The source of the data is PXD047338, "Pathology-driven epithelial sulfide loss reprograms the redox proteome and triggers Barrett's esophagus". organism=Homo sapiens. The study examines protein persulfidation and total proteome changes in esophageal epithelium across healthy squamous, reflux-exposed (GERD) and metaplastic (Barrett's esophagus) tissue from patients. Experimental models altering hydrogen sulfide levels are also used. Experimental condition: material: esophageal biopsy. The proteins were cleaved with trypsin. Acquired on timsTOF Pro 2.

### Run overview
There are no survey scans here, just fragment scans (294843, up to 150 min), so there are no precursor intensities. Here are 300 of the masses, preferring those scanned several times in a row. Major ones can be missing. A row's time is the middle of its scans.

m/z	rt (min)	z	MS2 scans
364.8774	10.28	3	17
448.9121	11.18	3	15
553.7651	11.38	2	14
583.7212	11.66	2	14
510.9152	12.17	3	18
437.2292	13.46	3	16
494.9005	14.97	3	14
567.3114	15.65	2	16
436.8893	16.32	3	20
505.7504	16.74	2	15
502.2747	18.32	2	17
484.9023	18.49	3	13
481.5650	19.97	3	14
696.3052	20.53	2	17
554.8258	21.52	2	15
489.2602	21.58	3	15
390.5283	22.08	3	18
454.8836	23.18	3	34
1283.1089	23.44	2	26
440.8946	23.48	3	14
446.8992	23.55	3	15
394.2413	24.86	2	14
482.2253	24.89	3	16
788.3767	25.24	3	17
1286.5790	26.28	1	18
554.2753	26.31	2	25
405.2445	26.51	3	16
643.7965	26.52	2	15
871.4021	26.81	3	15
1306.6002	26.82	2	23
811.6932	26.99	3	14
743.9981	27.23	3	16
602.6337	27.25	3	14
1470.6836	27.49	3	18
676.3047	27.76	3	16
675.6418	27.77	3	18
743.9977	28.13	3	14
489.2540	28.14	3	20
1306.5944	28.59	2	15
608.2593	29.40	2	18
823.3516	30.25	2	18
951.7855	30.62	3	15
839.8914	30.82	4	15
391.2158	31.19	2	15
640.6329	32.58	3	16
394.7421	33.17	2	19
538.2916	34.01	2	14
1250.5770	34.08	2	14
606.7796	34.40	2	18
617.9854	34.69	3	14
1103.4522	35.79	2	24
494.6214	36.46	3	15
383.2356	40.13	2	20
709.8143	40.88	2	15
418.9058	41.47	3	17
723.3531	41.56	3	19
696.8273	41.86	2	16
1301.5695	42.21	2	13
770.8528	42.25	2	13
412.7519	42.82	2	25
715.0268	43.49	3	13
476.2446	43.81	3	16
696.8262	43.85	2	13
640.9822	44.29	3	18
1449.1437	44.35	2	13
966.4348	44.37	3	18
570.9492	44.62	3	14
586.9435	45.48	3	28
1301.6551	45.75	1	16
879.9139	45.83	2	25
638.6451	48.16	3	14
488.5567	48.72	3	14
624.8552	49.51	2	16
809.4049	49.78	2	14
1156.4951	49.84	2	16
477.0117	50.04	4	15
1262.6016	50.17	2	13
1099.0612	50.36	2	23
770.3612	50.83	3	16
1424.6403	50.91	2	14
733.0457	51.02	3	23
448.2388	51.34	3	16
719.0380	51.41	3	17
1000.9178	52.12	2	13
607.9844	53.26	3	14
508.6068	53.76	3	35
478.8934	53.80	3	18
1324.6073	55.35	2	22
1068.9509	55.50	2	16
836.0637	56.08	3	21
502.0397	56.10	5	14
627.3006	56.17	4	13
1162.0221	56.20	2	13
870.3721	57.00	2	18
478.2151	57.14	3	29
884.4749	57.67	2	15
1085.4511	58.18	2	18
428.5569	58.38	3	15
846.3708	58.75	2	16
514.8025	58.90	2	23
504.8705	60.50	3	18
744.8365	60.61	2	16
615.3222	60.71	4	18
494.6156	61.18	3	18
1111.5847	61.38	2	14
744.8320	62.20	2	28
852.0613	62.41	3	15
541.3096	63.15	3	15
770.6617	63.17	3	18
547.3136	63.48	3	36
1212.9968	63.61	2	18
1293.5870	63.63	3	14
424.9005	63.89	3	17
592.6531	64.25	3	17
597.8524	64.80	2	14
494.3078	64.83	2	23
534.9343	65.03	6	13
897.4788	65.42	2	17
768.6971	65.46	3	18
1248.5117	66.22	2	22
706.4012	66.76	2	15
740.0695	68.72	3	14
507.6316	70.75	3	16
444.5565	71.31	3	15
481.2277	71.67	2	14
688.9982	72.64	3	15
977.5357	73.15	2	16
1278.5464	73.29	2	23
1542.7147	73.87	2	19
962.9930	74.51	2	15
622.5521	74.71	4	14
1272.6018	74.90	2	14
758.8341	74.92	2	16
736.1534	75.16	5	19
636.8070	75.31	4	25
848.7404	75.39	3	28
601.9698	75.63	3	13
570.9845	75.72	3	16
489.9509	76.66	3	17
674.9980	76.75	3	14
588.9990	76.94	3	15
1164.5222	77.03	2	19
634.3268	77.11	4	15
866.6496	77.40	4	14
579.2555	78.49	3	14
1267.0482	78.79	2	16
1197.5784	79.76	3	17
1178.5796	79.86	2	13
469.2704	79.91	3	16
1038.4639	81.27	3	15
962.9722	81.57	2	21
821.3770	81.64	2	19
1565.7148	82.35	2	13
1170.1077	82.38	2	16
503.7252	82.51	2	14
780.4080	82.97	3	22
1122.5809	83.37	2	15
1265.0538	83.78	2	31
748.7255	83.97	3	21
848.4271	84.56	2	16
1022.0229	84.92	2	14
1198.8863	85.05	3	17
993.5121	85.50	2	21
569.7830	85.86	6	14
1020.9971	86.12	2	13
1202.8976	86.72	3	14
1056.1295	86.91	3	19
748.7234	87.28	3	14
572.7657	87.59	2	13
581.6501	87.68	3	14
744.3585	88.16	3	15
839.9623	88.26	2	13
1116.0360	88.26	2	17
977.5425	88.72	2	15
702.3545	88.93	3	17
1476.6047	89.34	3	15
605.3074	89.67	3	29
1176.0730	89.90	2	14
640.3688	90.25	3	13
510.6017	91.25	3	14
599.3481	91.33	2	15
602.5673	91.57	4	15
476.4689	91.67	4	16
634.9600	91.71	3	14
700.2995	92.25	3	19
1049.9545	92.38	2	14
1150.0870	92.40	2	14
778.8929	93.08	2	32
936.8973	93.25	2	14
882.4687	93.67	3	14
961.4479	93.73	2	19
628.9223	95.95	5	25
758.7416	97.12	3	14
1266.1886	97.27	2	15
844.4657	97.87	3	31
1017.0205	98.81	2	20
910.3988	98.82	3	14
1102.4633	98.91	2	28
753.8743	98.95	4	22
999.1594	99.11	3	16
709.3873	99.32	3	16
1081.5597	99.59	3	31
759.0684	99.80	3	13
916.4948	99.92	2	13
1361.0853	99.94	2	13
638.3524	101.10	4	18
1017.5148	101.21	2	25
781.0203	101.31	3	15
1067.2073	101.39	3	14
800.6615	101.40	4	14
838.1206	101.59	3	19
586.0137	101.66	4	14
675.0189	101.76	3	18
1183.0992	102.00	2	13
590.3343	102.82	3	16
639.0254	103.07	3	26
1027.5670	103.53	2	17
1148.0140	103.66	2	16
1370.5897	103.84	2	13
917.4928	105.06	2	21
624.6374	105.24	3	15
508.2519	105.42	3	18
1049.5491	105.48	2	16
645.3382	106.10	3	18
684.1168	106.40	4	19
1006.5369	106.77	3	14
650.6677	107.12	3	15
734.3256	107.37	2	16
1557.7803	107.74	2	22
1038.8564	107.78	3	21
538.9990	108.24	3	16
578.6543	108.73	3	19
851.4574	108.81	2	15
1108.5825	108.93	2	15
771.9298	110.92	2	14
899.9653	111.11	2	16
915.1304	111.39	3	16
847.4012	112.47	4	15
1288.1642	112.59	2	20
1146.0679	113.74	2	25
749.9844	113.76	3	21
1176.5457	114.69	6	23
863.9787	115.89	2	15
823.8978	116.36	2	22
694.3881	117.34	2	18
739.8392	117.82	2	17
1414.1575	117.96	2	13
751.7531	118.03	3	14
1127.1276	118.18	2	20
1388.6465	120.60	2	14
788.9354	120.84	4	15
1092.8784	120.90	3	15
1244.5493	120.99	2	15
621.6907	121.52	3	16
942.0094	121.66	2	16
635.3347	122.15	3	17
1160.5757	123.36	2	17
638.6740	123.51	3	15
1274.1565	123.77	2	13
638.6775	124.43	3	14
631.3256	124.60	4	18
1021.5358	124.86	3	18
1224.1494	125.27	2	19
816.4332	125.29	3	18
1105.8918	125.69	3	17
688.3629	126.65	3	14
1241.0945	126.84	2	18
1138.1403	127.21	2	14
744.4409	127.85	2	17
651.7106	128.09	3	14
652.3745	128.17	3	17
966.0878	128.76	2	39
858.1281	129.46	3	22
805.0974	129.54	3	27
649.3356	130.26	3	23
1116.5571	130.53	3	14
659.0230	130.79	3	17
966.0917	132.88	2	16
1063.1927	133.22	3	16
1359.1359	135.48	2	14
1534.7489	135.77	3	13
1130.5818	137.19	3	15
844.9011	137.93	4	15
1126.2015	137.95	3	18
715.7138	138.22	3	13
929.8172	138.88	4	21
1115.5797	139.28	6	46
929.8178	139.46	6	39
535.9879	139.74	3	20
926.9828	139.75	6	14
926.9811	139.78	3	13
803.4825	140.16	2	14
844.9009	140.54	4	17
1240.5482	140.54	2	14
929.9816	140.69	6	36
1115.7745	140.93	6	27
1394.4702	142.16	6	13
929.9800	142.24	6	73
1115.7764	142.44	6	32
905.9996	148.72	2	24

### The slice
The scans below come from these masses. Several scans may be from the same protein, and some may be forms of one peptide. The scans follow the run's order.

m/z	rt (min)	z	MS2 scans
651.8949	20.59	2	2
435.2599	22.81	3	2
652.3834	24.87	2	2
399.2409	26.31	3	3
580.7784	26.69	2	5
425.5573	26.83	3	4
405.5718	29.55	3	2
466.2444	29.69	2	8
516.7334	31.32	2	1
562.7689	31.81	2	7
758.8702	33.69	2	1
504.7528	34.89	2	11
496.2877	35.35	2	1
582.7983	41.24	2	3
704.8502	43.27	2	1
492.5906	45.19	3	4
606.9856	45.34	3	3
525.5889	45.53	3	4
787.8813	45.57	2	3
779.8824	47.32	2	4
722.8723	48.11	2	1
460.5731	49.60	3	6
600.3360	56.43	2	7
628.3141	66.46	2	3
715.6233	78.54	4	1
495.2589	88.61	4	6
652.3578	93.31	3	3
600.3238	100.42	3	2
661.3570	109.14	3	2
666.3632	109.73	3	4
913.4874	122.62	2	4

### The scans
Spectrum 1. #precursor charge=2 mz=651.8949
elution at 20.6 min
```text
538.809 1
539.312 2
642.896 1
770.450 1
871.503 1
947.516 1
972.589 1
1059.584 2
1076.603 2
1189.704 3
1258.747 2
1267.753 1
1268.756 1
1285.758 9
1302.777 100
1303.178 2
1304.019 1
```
Assignments: 1076.603: y9, 538.809: y9²⁺, 1189.704: y10, 972.589: b9, 770.450: y6-NH3, 871.503: y7-NH3, 1059.584: y9-NH3, 642.896: precursor-H2O²⁺, 1302.777: precursor
Interpretation: IISTTTLNKRR, probability 0.90
Protein: Keratin, type II cytoskeletal 4 (KRT4, P19013) (or a close relative), a common contaminant

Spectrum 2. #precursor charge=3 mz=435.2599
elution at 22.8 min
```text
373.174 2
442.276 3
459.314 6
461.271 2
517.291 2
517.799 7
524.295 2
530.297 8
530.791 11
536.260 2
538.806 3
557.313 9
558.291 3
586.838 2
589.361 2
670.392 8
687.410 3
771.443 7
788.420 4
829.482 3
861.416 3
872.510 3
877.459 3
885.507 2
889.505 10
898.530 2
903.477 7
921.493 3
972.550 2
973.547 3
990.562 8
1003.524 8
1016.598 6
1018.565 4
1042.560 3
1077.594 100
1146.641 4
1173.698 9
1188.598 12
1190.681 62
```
Assignments: 459.314: y3, 687.410: y5, 889.505: y7, 990.562: y8, 1077.594: y9, 1190.681: y10, 973.547: b9, 557.313: y4-NH3, 670.392: y5-NH3, 771.443: y6-NH3, 972.550: y8-H2O, 530.297: y9-H2O²⁺, 530.791: y9-NH3²⁺, 586.838: y10-H2O²⁺
Interpretation: IISTTTLN(deam)KRR, probability 0.98
Protein: Keratin, type II cytoskeletal 4 (KRT4, P19013) (or a close relative), a common contaminant

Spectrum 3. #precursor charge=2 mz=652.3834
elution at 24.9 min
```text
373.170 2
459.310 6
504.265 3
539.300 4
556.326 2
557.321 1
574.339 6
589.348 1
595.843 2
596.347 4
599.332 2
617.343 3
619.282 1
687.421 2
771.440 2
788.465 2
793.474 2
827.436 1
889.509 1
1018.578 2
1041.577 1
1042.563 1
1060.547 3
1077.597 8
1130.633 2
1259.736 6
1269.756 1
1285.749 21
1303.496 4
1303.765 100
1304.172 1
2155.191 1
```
The same neutral mass as scan 2, at another charge, but 2 min later. The peaks in common include scan 2's y3, y5, y7 and y9.
Assignments: 459.310: y3, 574.339: y4, 687.421: y5, 788.465: y6, 889.509: y7, 1077.597: y9, 539.300: y9²⁺, 595.843: y10²⁺, 617.343: b6, 557.321: y4-NH3, 771.440: y6-NH3, 1060.547: y9-NH3, 599.332: b6-H2O, 827.436: b8-H2O, 556.326: b10-H2O²⁺, 589.348: a6, 1303.765: precursor
Interpretation: IISTTTLN(deam)KRR, probability 0.98
Protein: Keratin, type II cytoskeletal 4 (KRT4, P19013) (or a close relative), a common contaminant

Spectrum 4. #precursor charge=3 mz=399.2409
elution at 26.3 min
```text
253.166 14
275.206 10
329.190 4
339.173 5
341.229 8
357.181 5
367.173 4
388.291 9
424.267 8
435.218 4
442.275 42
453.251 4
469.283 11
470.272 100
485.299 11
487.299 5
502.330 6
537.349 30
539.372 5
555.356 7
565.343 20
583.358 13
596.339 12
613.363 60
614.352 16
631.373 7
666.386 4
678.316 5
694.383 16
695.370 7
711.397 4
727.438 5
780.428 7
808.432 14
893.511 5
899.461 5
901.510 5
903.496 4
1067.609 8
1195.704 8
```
Assignments: 275.206: y2, 388.291: y3, 502.330: y4, 613.363: y5, 341.229: b3, 470.272: b4, 583.358: b5, 694.383: b6, 808.432: b7, 485.299: y4-NH3, 596.339: y5-NH3, 253.166: b2-NH3, 453.251: b4-NH3, 565.343: b5-H2O, 903.496: b8-H2O, 442.275: a4, 555.356: a5
Interpretation: LRAEIE(-h2o)NIKK, probability 0.85
Protein: Keratin, type II cytoskeletal 4 (KRT4, P19013) (or a close relative), a common contaminant

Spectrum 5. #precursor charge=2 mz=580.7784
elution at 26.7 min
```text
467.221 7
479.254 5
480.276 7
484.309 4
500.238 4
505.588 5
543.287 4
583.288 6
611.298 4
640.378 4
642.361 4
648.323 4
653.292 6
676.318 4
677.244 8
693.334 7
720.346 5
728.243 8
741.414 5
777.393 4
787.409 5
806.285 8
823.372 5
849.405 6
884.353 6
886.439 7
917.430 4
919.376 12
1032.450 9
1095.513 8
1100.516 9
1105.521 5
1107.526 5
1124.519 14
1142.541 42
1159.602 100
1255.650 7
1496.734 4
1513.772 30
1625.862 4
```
Assignments: 467.221: y3, 677.244: y5, 806.285: y6, 919.376: y7, 1032.450: y8, 484.309: b4, 823.372: b7, 676.318: b6-H2O
Interpretation: KLLEGEEYR plus an aluminium ion in place of three protons (+23.958 Da), site not determined, probability 0.40
Protein: Keratin, type II cytoskeletal 4 (KRT4, P19013) (or a close relative), a common contaminant, if the peptide is right

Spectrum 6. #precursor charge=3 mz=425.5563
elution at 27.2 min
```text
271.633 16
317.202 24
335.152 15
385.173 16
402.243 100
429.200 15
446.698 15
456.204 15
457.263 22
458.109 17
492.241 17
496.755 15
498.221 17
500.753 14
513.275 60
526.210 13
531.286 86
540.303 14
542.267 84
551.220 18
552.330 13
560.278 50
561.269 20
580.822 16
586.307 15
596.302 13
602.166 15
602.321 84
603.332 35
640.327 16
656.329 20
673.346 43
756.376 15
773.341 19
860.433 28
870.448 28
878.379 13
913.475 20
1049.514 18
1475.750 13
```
Assignments: 402.243: y3, 531.286: y4, 602.321: y5, 673.346: b6, 513.275: y4-H2O, 913.475: y8-H2O, 271.633: b5-H2O²⁺, 656.329: b6-NH3, 542.267: b10-NH3²⁺
Interpretation: NTKSEIAELNR, probability 0.99
Protein: Keratin, type II cytoskeletal 4 (KRT4, P19013) (or a close relative), a common contaminant

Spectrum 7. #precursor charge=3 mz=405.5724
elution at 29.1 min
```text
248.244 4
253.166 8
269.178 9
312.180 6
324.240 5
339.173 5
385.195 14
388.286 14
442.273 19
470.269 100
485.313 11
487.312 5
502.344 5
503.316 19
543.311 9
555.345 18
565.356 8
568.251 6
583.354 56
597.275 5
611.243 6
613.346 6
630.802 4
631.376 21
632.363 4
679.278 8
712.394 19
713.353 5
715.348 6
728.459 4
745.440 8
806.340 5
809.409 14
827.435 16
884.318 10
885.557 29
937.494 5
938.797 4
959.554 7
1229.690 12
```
Compared with scan 4, this peptide measures about 18.99 Da heavier. Recurring here: that scan's b4, b5 and y3. Moved by the same mass: scan 4's y5 to 632.363.
Assignments: 388.286: y3, 503.316: y4, 632.363: y5, 745.440: y6, 470.269: b4, 583.354: b5, 712.394: b6, 253.166: b2-NH3, 809.409: b7-H2O, 442.273: a4
Interpretation: LRAEIEN(deam)IKK, probability 0.80
Protein: Keratin, type II cytoskeletal 4 (KRT4, P19013) (or a close relative), a common contaminant, if the peptide is right

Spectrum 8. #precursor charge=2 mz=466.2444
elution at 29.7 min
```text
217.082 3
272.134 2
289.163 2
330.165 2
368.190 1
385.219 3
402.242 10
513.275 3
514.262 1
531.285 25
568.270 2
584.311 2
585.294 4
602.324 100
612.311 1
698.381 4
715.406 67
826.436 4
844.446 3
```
Against scan 6, the neutral mass is about 343.17 Da lighter. The peaks in common include that scan's y3, y4 and y5. Shifted by that mass: that scan's b6 to 330.165 (b3 here).
Assignments: 289.163: y2, 402.242: y3, 531.285: y4, 602.324: y5, 715.406: y6, 844.446: y7, 217.082: b2, 330.165: b3, 272.134: y2-NH3, 385.219: y3-NH3, 513.275: y4-H2O, 514.262: y4-NH3, 584.311: y5-H2O, 585.294: y5-NH3, 698.381: y6-NH3, 826.436: y7-H2O
Interpretation: SEIAELNR, probability 0.99
Protein: Keratin, type II cytoskeletal 4 (KRT4, P19013) (or a close relative), a common contaminant

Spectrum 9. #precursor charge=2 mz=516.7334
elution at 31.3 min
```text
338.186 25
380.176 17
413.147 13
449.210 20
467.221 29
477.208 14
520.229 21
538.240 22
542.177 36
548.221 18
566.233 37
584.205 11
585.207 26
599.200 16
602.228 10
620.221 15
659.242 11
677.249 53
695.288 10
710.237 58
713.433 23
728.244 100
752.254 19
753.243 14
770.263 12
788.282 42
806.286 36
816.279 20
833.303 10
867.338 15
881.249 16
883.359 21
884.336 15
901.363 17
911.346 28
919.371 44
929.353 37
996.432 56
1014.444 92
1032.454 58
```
Assignments: 338.186: y2, 467.221: y3, 620.221: y4, 677.249: y5, 806.286: y6, 919.371: y7, 566.233: b5, 695.288: b6, 449.210: y3-H2O, 659.242: y5-H2O, 788.282: y6-H2O, 901.363: y7-H2O, 548.221: b5-H2O, 538.240: a5, 1032.454: precursor
Interpretation: LLEGEEYR, carrying an aluminium ion in place of three protons (+23.958 Da) at an undetermined site, probability 0.90
Protein: Keratin, type II cytoskeletal 4 (KRT4, P19013) (or a close relative), a common contaminant

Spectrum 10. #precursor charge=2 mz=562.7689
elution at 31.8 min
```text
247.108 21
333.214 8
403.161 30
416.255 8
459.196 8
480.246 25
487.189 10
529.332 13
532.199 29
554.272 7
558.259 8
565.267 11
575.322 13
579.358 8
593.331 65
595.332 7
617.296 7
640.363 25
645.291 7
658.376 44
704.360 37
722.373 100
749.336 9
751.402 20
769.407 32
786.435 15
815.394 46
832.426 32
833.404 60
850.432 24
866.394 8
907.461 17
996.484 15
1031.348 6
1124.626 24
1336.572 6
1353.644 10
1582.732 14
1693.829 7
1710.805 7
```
Assignments: 333.214: y3, 480.246: y4, 593.331: y5, 722.373: y6, 850.432: y7, 403.161: b3, 532.199: b4, 645.291: b5, 529.332: y5-CH4SO, 575.322: y5-H2O, 658.376: y6-CH4SO, 704.360: y6-H2O, 786.435: y7-CH4SO, 832.426: y7-H2O, 833.404: y7-NH3, 996.484: y8-NH3, 247.108: a2, 617.296: a5
Interpretation: (pyro)-EYQELM(ox)SVK, probability 0.75
Protein: Keratin, type II cytoskeletal 4 (KRT4, P19013) (or a close relative), a common contaminant, if the peptide is right

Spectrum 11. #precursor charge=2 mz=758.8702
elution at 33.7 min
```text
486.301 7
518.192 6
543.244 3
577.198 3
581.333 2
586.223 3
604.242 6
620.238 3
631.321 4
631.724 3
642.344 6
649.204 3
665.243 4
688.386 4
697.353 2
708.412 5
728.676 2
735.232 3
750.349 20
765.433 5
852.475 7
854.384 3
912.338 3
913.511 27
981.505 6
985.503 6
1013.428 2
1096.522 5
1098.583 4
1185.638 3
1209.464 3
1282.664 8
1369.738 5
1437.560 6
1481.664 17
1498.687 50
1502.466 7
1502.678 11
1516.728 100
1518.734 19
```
Assignments: 486.301: y4, 688.386: y6, 913.511: y8, 1098.583: y11, 1185.638: y12, 1282.664: y13, 604.242: b7, 586.223: b7-H2O, 1013.428: b11-H2O, 750.349: precursor-NH3²⁺, 1516.728: precursor
Interpretation: M(ox)SPSGGAPQTTPTLR, probability 0.90
Protein: Uncharacterized protein KIAA1671 (KIAA1671, Q9BY89)

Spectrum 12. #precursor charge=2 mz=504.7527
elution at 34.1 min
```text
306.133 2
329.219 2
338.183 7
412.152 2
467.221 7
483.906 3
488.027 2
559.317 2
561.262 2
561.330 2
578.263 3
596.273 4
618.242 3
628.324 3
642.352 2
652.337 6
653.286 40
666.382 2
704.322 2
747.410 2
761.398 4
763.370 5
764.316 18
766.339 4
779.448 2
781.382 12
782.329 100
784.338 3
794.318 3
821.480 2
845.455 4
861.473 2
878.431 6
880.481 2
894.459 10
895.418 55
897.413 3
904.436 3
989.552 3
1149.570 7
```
Compared with scan 9, this peptide measures about 23.96 Da lighter. Shared peaks include scan 9's y2 and y3. Shifted by that mass: that scan's y4 to 596.273, y5 to 653.286, y6 to 782.329, y7 to 895.418.
Assignments: 338.183: y2, 467.221: y3, 596.273: y4, 653.286: y5, 782.329: y6, 895.418: y7, 578.263: y4-H2O, 764.316: y6-H2O
Interpretation: LLEGEEYR, probability 0.99
Protein: Keratin, type II cytoskeletal 4 (KRT4, P19013) (or a close relative), a common contaminant

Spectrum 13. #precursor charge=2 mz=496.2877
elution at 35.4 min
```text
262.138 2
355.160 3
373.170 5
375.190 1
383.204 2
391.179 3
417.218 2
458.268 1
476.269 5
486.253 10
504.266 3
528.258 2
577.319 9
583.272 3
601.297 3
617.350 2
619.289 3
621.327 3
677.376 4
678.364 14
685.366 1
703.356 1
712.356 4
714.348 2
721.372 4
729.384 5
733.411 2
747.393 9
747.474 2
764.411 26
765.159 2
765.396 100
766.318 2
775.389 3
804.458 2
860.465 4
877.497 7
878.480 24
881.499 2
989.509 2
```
Relative to scan 3, this peptide measures about 312.19 Da lighter. The peaks in common include scan 3's b6. Moved by the same mass, divided by the ion's charge: scan 3's y6 to 476.269 (y4 here), y7 to 577.319 (y5 here), y9 to 765.396 (y7 here), y9²⁺ to 383.204 (y7²⁺ here).
Assignments: 262.138: y2, 476.269: y4, 577.319: y5, 678.364: y6, 765.396: y7, 383.204: y7²⁺, 878.480: y8, 617.350: b6, 747.393: y7-H2O, 860.465: y8-H2O, 391.179: internal STTT
Interpretation: IISTTTLN(deam)K, probability 0.99
Protein: Keratin, type II cytoskeletal 4 (KRT4, P19013) (or a close relative), a common contaminant

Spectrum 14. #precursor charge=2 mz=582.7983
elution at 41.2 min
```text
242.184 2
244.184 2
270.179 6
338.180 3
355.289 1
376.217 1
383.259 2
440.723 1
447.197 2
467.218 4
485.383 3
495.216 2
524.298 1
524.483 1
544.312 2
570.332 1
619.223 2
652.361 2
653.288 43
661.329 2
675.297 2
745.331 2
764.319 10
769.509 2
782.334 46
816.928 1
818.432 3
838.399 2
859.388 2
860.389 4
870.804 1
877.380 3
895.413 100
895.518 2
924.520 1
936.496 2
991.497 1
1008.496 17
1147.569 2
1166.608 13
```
Relative to scan 12, this peptide measures about 156.09 Da heavier. The peaks in common include that scan's y2, y3, y5, y6 and y7.
Assignments: 338.180: y2, 467.218: y3, 653.288: y5, 782.334: y6, 895.413: y7, 1008.496: y8, 270.179: b2, 383.259: b3, 764.319: y6-H2O, 242.184: a2
Interpretation: K(fo)LLEGEEYR, probability 0.90
Protein: Keratin, type II cytoskeletal 4 (KRT4, P19013) (or a close relative), a common contaminant

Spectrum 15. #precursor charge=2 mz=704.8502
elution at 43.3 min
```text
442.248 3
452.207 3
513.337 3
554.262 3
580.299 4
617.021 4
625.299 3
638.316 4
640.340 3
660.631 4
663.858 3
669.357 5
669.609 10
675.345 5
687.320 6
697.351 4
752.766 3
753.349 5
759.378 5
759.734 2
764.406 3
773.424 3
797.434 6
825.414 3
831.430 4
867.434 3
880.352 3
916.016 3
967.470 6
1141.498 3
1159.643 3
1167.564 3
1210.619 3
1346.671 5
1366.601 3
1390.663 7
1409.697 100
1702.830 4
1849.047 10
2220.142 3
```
Assignments: 753.349: y7, 967.470: y9, 1167.564: y11
Interpretation: QLAETLETAM(ox)GTK, probability 0.90
Protein: Uncharacterized protein KIAA1671 (KIAA1671, Q9BY89)

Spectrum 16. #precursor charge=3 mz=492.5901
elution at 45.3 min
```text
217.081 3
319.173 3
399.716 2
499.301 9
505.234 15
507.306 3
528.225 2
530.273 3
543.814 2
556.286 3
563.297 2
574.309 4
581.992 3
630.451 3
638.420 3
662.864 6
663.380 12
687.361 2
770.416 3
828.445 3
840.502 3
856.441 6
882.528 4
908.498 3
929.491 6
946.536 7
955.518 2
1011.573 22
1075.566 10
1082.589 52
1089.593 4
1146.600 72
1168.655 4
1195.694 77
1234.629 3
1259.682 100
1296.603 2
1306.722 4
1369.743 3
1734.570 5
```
Against scan 8, this peptide measures about 544.27 Da heavier. Shared peaks include scan 8's b2. Shifted by that mass: scan 8's y4 to 1075.566 (y8 here), y5 to 1146.600 (y9 here), y6 to 1259.682 (y10 here).
Assignments: 563.297: y4, 1075.566: y8, 1146.600: y9, 1259.682: y10, 217.081: b2, 499.301: y4-CH4SO, 882.528: y7-CH4SO, 929.491: y7-NH3, 1011.573: y8-CH4SO, 1195.694: y10-CH4SO
Interpretation: SEIAELNRM(ox)IQR, probability 0.90
Protein: Keratin, type II cytoskeletal 4 (KRT4, P19013) (or a close relative), a common contaminant

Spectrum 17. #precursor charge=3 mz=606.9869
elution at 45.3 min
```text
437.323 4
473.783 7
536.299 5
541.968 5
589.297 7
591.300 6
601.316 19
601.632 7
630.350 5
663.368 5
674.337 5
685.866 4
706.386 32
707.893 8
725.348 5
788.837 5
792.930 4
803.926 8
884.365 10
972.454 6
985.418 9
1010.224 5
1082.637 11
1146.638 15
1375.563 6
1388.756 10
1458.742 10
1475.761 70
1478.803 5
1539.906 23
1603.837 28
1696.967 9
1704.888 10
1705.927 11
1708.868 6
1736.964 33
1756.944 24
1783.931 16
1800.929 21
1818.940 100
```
Assignments: 630.350: y10²⁺, 1388.756: y11, 1475.761: y12, 1603.837: y13, 1704.888: y14, 685.866: y11-H2O²⁺, 1458.742: y12-NH3, 601.316: precursor-NH3³⁺, 1818.940: precursor
Interpretation: NTKSEIAELNRM(ox)IQR, probability 0.90
Protein: Keratin, type II cytoskeletal 4 (KRT4, P19013) (or a close relative), a common contaminant

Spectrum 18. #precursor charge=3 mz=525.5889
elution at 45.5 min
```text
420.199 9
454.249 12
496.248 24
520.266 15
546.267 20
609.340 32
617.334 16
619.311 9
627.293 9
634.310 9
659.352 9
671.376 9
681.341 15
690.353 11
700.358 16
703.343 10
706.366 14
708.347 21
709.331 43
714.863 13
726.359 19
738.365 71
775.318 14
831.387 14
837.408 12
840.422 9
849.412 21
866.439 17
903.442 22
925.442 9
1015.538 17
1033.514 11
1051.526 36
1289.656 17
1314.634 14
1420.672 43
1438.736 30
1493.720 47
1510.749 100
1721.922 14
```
Assignments: 496.248: y4, 738.365: y6, 866.439: y7, 1314.634: y10, 546.267: b4, 709.331: b5, 837.408: b6, 849.412: y7-NH3, 681.341: a5
Interpretation: M(ox)LREYQELM(diox)SVK, probability 0.40
Protein: Keratin, type II cytoskeletal 4 (KRT4, P19013) (or a close relative), a common contaminant, if the peptide is right

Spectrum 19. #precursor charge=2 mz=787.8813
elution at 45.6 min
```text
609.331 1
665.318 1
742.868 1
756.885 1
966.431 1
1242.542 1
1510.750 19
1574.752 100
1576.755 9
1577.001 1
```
Assignments: 609.331: y5, 966.431: b7, 1242.542: b9, 1574.752: precursor
Interpretation: M(ox)LREYQELM(diox)SVK, probability 0.40
Protein: Keratin, type II cytoskeletal 4 (KRT4, P19013) (or a close relative), a common contaminant, if the peptide is right

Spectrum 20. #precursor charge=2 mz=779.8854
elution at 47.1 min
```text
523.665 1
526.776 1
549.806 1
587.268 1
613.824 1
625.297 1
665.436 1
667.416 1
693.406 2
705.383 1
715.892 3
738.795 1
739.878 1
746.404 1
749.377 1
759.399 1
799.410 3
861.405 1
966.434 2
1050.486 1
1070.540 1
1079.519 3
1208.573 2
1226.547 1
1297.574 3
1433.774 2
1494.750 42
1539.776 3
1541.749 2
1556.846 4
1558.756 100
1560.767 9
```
Assignments: 966.434: b7, 1079.519: b8, 1226.547: b9, 1558.756: precursor
Interpretation: M(ox)LREYQELM(ox)SVK, probability 0.90
Protein: Keratin, type II cytoskeletal 4 (KRT4, P19013) (or a close relative), a common contaminant

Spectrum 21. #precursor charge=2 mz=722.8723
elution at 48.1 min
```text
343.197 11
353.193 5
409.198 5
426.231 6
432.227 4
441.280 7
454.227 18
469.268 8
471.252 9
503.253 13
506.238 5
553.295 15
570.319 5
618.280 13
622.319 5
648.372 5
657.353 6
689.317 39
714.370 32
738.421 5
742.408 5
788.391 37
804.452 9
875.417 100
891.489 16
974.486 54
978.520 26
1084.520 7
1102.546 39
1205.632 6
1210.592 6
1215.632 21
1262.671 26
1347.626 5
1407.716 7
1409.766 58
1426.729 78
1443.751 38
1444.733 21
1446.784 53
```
Assignments: 432.227: y3, 503.253: y4, 618.280: y5, 689.317: y6, 788.391: y7, 875.417: y8, 974.486: y9, 1102.546: y10, 1215.632: y11, 343.197: b3, 471.252: b4, 570.319: b5, 657.353: b6, 1084.520: y10-H2O, 454.227: b4-NH3, 553.295: b5-NH3, 738.421: b7-H2O, 714.370: precursor-NH3²⁺, 1444.733: precursor
Interpretation: QTLQVSVADAEQR, probability 0.99
Protein: Keratin, type II cytoskeletal 4 (KRT4, P19013) (or a close relative), a common contaminant

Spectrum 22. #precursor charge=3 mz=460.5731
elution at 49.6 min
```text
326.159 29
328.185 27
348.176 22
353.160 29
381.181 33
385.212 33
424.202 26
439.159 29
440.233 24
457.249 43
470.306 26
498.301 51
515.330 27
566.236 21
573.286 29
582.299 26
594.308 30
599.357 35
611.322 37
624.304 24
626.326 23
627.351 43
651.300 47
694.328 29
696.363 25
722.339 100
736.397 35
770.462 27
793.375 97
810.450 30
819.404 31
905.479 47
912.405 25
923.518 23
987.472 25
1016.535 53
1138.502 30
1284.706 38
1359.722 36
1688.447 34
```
Assignments: 498.301: b4, 651.300: b5, 722.339: b6, 793.375: b7, 353.160: b6-NH3²⁺, 470.306: a4
Interpretation: RVELEAALQQAK, carrying an aluminium ion in place of three protons (+23.958 Da) at an undetermined site, probability 0.40
Protein: Keratin, type II cytoskeletal 4 (KRT4, P19013) (or a close relative), a common contaminant, if the peptide is right

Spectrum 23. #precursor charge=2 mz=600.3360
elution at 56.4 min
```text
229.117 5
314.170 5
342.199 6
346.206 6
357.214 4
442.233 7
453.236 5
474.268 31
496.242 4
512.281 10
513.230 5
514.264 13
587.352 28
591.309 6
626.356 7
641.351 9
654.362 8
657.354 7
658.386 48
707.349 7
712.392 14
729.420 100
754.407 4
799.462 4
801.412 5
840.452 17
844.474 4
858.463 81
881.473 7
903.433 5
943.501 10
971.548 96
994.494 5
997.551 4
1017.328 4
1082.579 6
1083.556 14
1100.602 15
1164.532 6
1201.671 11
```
Assignments: 346.206: y3, 474.268: y4, 587.352: y5, 658.386: y6, 729.420: y7, 858.463: y8, 971.548: y9, 1100.602: y10, 229.117: b2, 342.199: b3, 641.351: y6-NH3, 712.392: y7-NH3, 840.452: y8-H2O, 1082.579: y10-H2O, 1083.556: y10-NH3, 453.236: b4-H2O, 314.170: internal LEA
Interpretation: VELEAALQQAK, probability 0.99
Protein: Keratin, type II cytoskeletal 4 (KRT4, P19013) (or a close relative), a common contaminant

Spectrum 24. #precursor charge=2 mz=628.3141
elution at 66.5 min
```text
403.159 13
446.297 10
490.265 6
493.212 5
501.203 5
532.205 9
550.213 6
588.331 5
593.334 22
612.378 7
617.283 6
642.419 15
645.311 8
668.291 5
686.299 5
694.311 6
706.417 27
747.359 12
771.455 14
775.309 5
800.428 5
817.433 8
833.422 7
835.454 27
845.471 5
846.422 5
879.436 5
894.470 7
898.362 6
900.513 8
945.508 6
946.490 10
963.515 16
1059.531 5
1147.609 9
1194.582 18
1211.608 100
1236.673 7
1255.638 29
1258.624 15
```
Assignments: 446.297: y4, 593.334: y5, 706.417: y6, 835.454: y7, 963.515: y8, 550.213: b4, 642.419: y6-CH4SO, 771.455: y7-CH4SO, 945.508: y8-H2O, 946.490: y8-NH3, 403.159: b3-H2O, 532.205: b4-H2O
Interpretation: EYQELM(ox)SVKL, probability 0.99
Protein: Keratin, type II cytoskeletal 4 (KRT4, P19013) (or a close relative), a common contaminant

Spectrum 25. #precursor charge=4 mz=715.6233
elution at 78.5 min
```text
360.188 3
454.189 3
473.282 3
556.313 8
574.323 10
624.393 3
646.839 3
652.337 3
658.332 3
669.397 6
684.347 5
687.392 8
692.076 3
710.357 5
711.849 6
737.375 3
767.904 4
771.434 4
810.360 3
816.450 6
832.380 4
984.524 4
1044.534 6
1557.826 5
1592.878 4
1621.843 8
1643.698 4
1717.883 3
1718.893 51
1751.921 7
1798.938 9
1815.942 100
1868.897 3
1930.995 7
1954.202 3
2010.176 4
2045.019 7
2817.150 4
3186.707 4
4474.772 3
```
Assignments: 646.839: y11²⁺, 767.904: y13²⁺, 1621.843: y14, 1718.893: y15, 1815.942: y16, 1930.995: y17, 2045.019: y18, 360.188: b3, 473.282: b4, 574.323: b5, 1044.534: b9, 1798.938: y16-NH3, 556.313: b5-H2O, 669.397: b6-H2O
Interpretation: VLM(ox)LTLQNDPPSLETGVQDKEM(ox)LKK, probability 0.90
Protein: Serine/threonine-protein kinase OSR1 (OXSR1, O95747)

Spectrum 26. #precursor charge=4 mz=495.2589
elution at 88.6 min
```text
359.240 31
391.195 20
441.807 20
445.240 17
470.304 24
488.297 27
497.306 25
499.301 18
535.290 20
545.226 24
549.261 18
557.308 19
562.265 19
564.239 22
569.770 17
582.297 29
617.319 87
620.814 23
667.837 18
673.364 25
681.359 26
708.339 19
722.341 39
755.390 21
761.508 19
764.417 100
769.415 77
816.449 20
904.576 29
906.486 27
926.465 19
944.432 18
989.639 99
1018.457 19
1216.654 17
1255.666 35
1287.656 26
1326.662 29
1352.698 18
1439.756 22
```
Assignments: none
Interpretation: unidentified

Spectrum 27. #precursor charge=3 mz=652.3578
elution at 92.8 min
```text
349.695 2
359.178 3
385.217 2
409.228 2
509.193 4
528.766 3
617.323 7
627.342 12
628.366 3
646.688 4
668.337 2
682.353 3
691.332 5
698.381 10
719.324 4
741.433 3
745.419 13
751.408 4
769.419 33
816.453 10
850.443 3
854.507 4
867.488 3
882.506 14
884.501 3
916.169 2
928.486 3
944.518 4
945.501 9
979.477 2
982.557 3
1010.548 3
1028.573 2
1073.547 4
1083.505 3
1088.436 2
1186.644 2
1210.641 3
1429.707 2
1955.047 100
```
Assignments: 617.323: y5, 745.419: y6, 816.453: y7, 945.501: y8, 1073.547: y9, 1186.644: y10, 850.443: y15²⁺, 385.217: b3, 627.342: b5, 698.381: b6, 349.695: b6²⁺, 769.419: b7, 882.506: b8, 1010.548: b9, 1210.641: b11, 928.486: y8-NH3, 528.766: y9-NH3²⁺, 751.408: b7-H2O, 854.507: a8, 646.688: precursor-NH3³⁺, 1955.047: precursor
Interpretation: RVELEAALQQ(deam)AKEELAR, probability 0.95
Protein: Keratin, type II cytoskeletal 4 (KRT4, P19013) (or a close relative), a common contaminant

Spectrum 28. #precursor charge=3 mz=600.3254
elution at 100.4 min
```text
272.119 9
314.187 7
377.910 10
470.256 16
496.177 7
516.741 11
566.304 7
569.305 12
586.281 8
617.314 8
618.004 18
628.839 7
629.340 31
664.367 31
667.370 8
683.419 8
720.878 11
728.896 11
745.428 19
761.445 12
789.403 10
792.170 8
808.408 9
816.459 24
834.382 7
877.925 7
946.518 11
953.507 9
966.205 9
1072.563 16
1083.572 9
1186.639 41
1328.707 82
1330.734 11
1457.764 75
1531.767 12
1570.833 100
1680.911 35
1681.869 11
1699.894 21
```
Assignments: 617.314: y5, 745.428: y6, 816.459: y7, 1072.563: y9, 628.839: y11²⁺, 664.367: y12²⁺, 728.896: y13²⁺, 1680.911: y15-H2O, 1681.869: y15-NH3, 629.340: y11²⁺+i
Interpretation: VELEAALQQAKEELAR with an M+1 precursor, probability 0.85
Protein: Keratin, type II cytoskeletal 4 (KRT4, P19013) (or a close relative), a common contaminant

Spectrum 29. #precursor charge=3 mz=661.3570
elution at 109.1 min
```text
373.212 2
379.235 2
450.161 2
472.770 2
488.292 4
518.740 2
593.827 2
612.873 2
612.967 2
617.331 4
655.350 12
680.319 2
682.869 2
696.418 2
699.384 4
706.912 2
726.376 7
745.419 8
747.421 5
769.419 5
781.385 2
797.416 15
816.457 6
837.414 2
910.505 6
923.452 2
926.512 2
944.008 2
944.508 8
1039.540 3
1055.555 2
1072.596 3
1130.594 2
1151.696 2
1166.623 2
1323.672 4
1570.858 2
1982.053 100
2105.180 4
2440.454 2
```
Relative to scan 27, the neutral mass is about 27.00 Da heavier. Shared peaks include that scan's y5, y6 and y7.
Assignments: 488.292: y4, 617.331: y5, 745.419: y6, 373.212: y6²⁺, 816.457: y7, 944.508: y8, 472.770: y8²⁺, 1072.596: y9, 655.350: b5, 726.376: b6, 797.416: b7, 910.505: b8, 1166.623: b10, 926.512: y8-H2O, 1055.555: y9-NH3
Interpretation: (fo)-RVELEAALQQAKEELAR, probability 0.75
Protein: Keratin, type II cytoskeletal 4 (KRT4, P19013) (or a close relative), a common contaminant, if the peptide is right

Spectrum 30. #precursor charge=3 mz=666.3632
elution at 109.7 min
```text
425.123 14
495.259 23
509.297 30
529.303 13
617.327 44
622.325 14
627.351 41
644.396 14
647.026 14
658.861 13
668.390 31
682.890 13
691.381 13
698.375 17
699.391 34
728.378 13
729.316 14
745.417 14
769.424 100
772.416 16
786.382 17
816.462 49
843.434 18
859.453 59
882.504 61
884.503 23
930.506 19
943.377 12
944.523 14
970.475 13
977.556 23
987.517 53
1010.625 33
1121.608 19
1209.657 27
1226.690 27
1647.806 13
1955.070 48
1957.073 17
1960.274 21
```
Relative to scan 27, this peptide measures about 42.02 Da heavier. Recurring here: that scan's b5, b6, b7, b8 and y5. Moved by the same mass: that scan's y8 to 987.517.
Assignments: 617.327: y5, 859.453: y7, 987.517: y8, 627.351: b5, 698.375: b6, 769.424: b7, 882.504: b8, 1209.657: b11, 1121.608: b10-NH3
Interpretation: RVELEAALQQAK(carb)EELAR, probability 0.85
Protein: Keratin, type II cytoskeletal 4 (KRT4, P19013) (or a close relative), a common contaminant

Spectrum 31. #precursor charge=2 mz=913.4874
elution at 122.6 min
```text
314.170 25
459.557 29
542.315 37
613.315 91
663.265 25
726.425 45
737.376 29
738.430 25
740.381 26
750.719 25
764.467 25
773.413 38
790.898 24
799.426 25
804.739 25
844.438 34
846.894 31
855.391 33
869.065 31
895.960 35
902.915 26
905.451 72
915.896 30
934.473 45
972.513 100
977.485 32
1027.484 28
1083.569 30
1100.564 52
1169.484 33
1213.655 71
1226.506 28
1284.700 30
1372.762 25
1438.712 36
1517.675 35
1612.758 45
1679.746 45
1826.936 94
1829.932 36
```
Compared with scan 23, this peptide measures about 626.30 Da heavier. Shifted by that mass: that scan's y3 to 972.513 (y8 here), y4 to 1100.564 (y9 here), y5 to 1213.655 (y10 here), y6 to 1284.700 (y11 here).
Assignments: 773.413: y6, 844.438: y7, 972.513: y8, 1100.564: y9, 1213.655: y10, 1284.700: y11, 799.426: y14²⁺, 613.315: b6, 790.898: b14²⁺, 314.170: internal LEA
Interpretation: VELEAALQQAK(fo)EELAR, probability 0.75
Protein: Keratin, type II cytoskeletal 4 (KRT4, P19013) (or a close relative), a common contaminant, if the peptide is right

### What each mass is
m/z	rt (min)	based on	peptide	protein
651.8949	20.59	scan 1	IISTTTLNKRR	KRT4 (or a close relative), a contaminant
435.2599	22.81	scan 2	IISTTTLN(deam)KRR	KRT4 (or a close relative), a contaminant
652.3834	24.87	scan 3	IISTTTLN(deam)KRR	KRT4 (or a close relative), a contaminant
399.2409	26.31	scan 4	LRAEIE(-h2o)NIKK	KRT4 (or a close relative), a contaminant
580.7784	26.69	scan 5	KLLEGEEYR, carrying an aluminium ion in place of three protons (+23.958 Da) at an undetermined site (only a guess)	KRT4 (or a close relative), a contaminant, if the peptide is right
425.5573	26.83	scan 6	NTKSEIAELNR	KRT4 (or a close relative), a contaminant
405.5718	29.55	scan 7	LRAEIEN(deam)IKK (uncertain)	KRT4 (or a close relative), a contaminant, if the peptide is right
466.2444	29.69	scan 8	SEIAELNR	KRT4 (or a close relative), a contaminant
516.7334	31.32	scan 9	LLEGEEYR, carrying an aluminium ion in place of three protons (+23.958 Da) at an undetermined site	KRT4 (or a close relative), a contaminant
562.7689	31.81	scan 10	(pyro)-EYQELM(ox)SVK (uncertain)	KRT4 (or a close relative), a contaminant, if the peptide is right
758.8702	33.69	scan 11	M(ox)SPSGGAPQTTPTLR	KIAA1671
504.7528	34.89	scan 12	LLEGEEYR	KRT4 (or a close relative), a contaminant
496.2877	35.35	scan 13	IISTTTLN(deam)K	KRT4 (or a close relative), a contaminant
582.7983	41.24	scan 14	K(fo)LLEGEEYR	KRT4 (or a close relative), a contaminant
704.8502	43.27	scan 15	QLAETLETAM(ox)GTK	KIAA1671
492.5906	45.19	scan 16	SEIAELNRM(ox)IQR	KRT4 (or a close relative), a contaminant
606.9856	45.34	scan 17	NTKSEIAELNRM(ox)IQR	KRT4 (or a close relative), a contaminant
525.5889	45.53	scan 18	M(ox)LREYQELM(diox)SVK (only a guess)	KRT4 (or a close relative), a contaminant, if the peptide is right
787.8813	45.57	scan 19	M(ox)LREYQELM(diox)SVK (only a guess)	KRT4 (or a close relative), a contaminant, if the peptide is right
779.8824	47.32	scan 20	M(ox)LREYQELM(ox)SVK	KRT4 (or a close relative), a contaminant
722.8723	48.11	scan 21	QTLQVSVADAEQR	KRT4 (or a close relative), a contaminant
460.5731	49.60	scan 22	RVELEAALQQAK + an aluminium ion in place of three protons (+23.958 Da) (site open) (only a guess)	KRT4 (or a close relative), a contaminant, if the peptide is right
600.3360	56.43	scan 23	VELEAALQQAK	KRT4 (or a close relative), a contaminant
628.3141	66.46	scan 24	EYQELM(ox)SVKL	KRT4 (or a close relative), a contaminant
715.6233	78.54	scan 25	VLM(ox)LTLQNDPPSLETGVQDKEM(ox)LKK	OXSR1
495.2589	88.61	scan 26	unknown	-
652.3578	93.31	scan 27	RVELEAALQQ(deam)AKEELAR	KRT4 (or a close relative), a contaminant
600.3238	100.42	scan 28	VELEAALQQAKEELAR with an M+1 precursor	KRT4 (or a close relative), a contaminant
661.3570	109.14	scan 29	(fo)-RVELEAALQQAKEELAR (uncertain)	KRT4 (or a close relative), a contaminant, if the peptide is right
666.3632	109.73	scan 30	RVELEAALQQAK(carb)EELAR	KRT4 (or a close relative), a contaminant
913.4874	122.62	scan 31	VELEAALQQAK(fo)EELAR (uncertain)	KRT4 (or a close relative), a contaminant, if the peptide is right

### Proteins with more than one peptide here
- Scans 1, 2, 3, 4, 6, 8, 9, 12, 13, 14, 16, 17, 20, 21, 23, 24, 27, 28 and 30: 15 peptides of Keratin, type II cytoskeletal 4 (KRT4, P19013), a common contaminant. These scans cover residues 350-374, 377-389, 401-430, 441-449 and 510-520 of its 520 residues. 3 of the peptides could also come from a close relative. Scans 5, 7, 10, 18, 19, 22, 29 and 31 may belong here too.
- Scans 11 and 15: 2 peptides of Uncharacterized protein KIAA1671 (KIAA1671, Q9BY89). These scans cover residues 1153-1167 and 1279-1291 of its 1806 residues.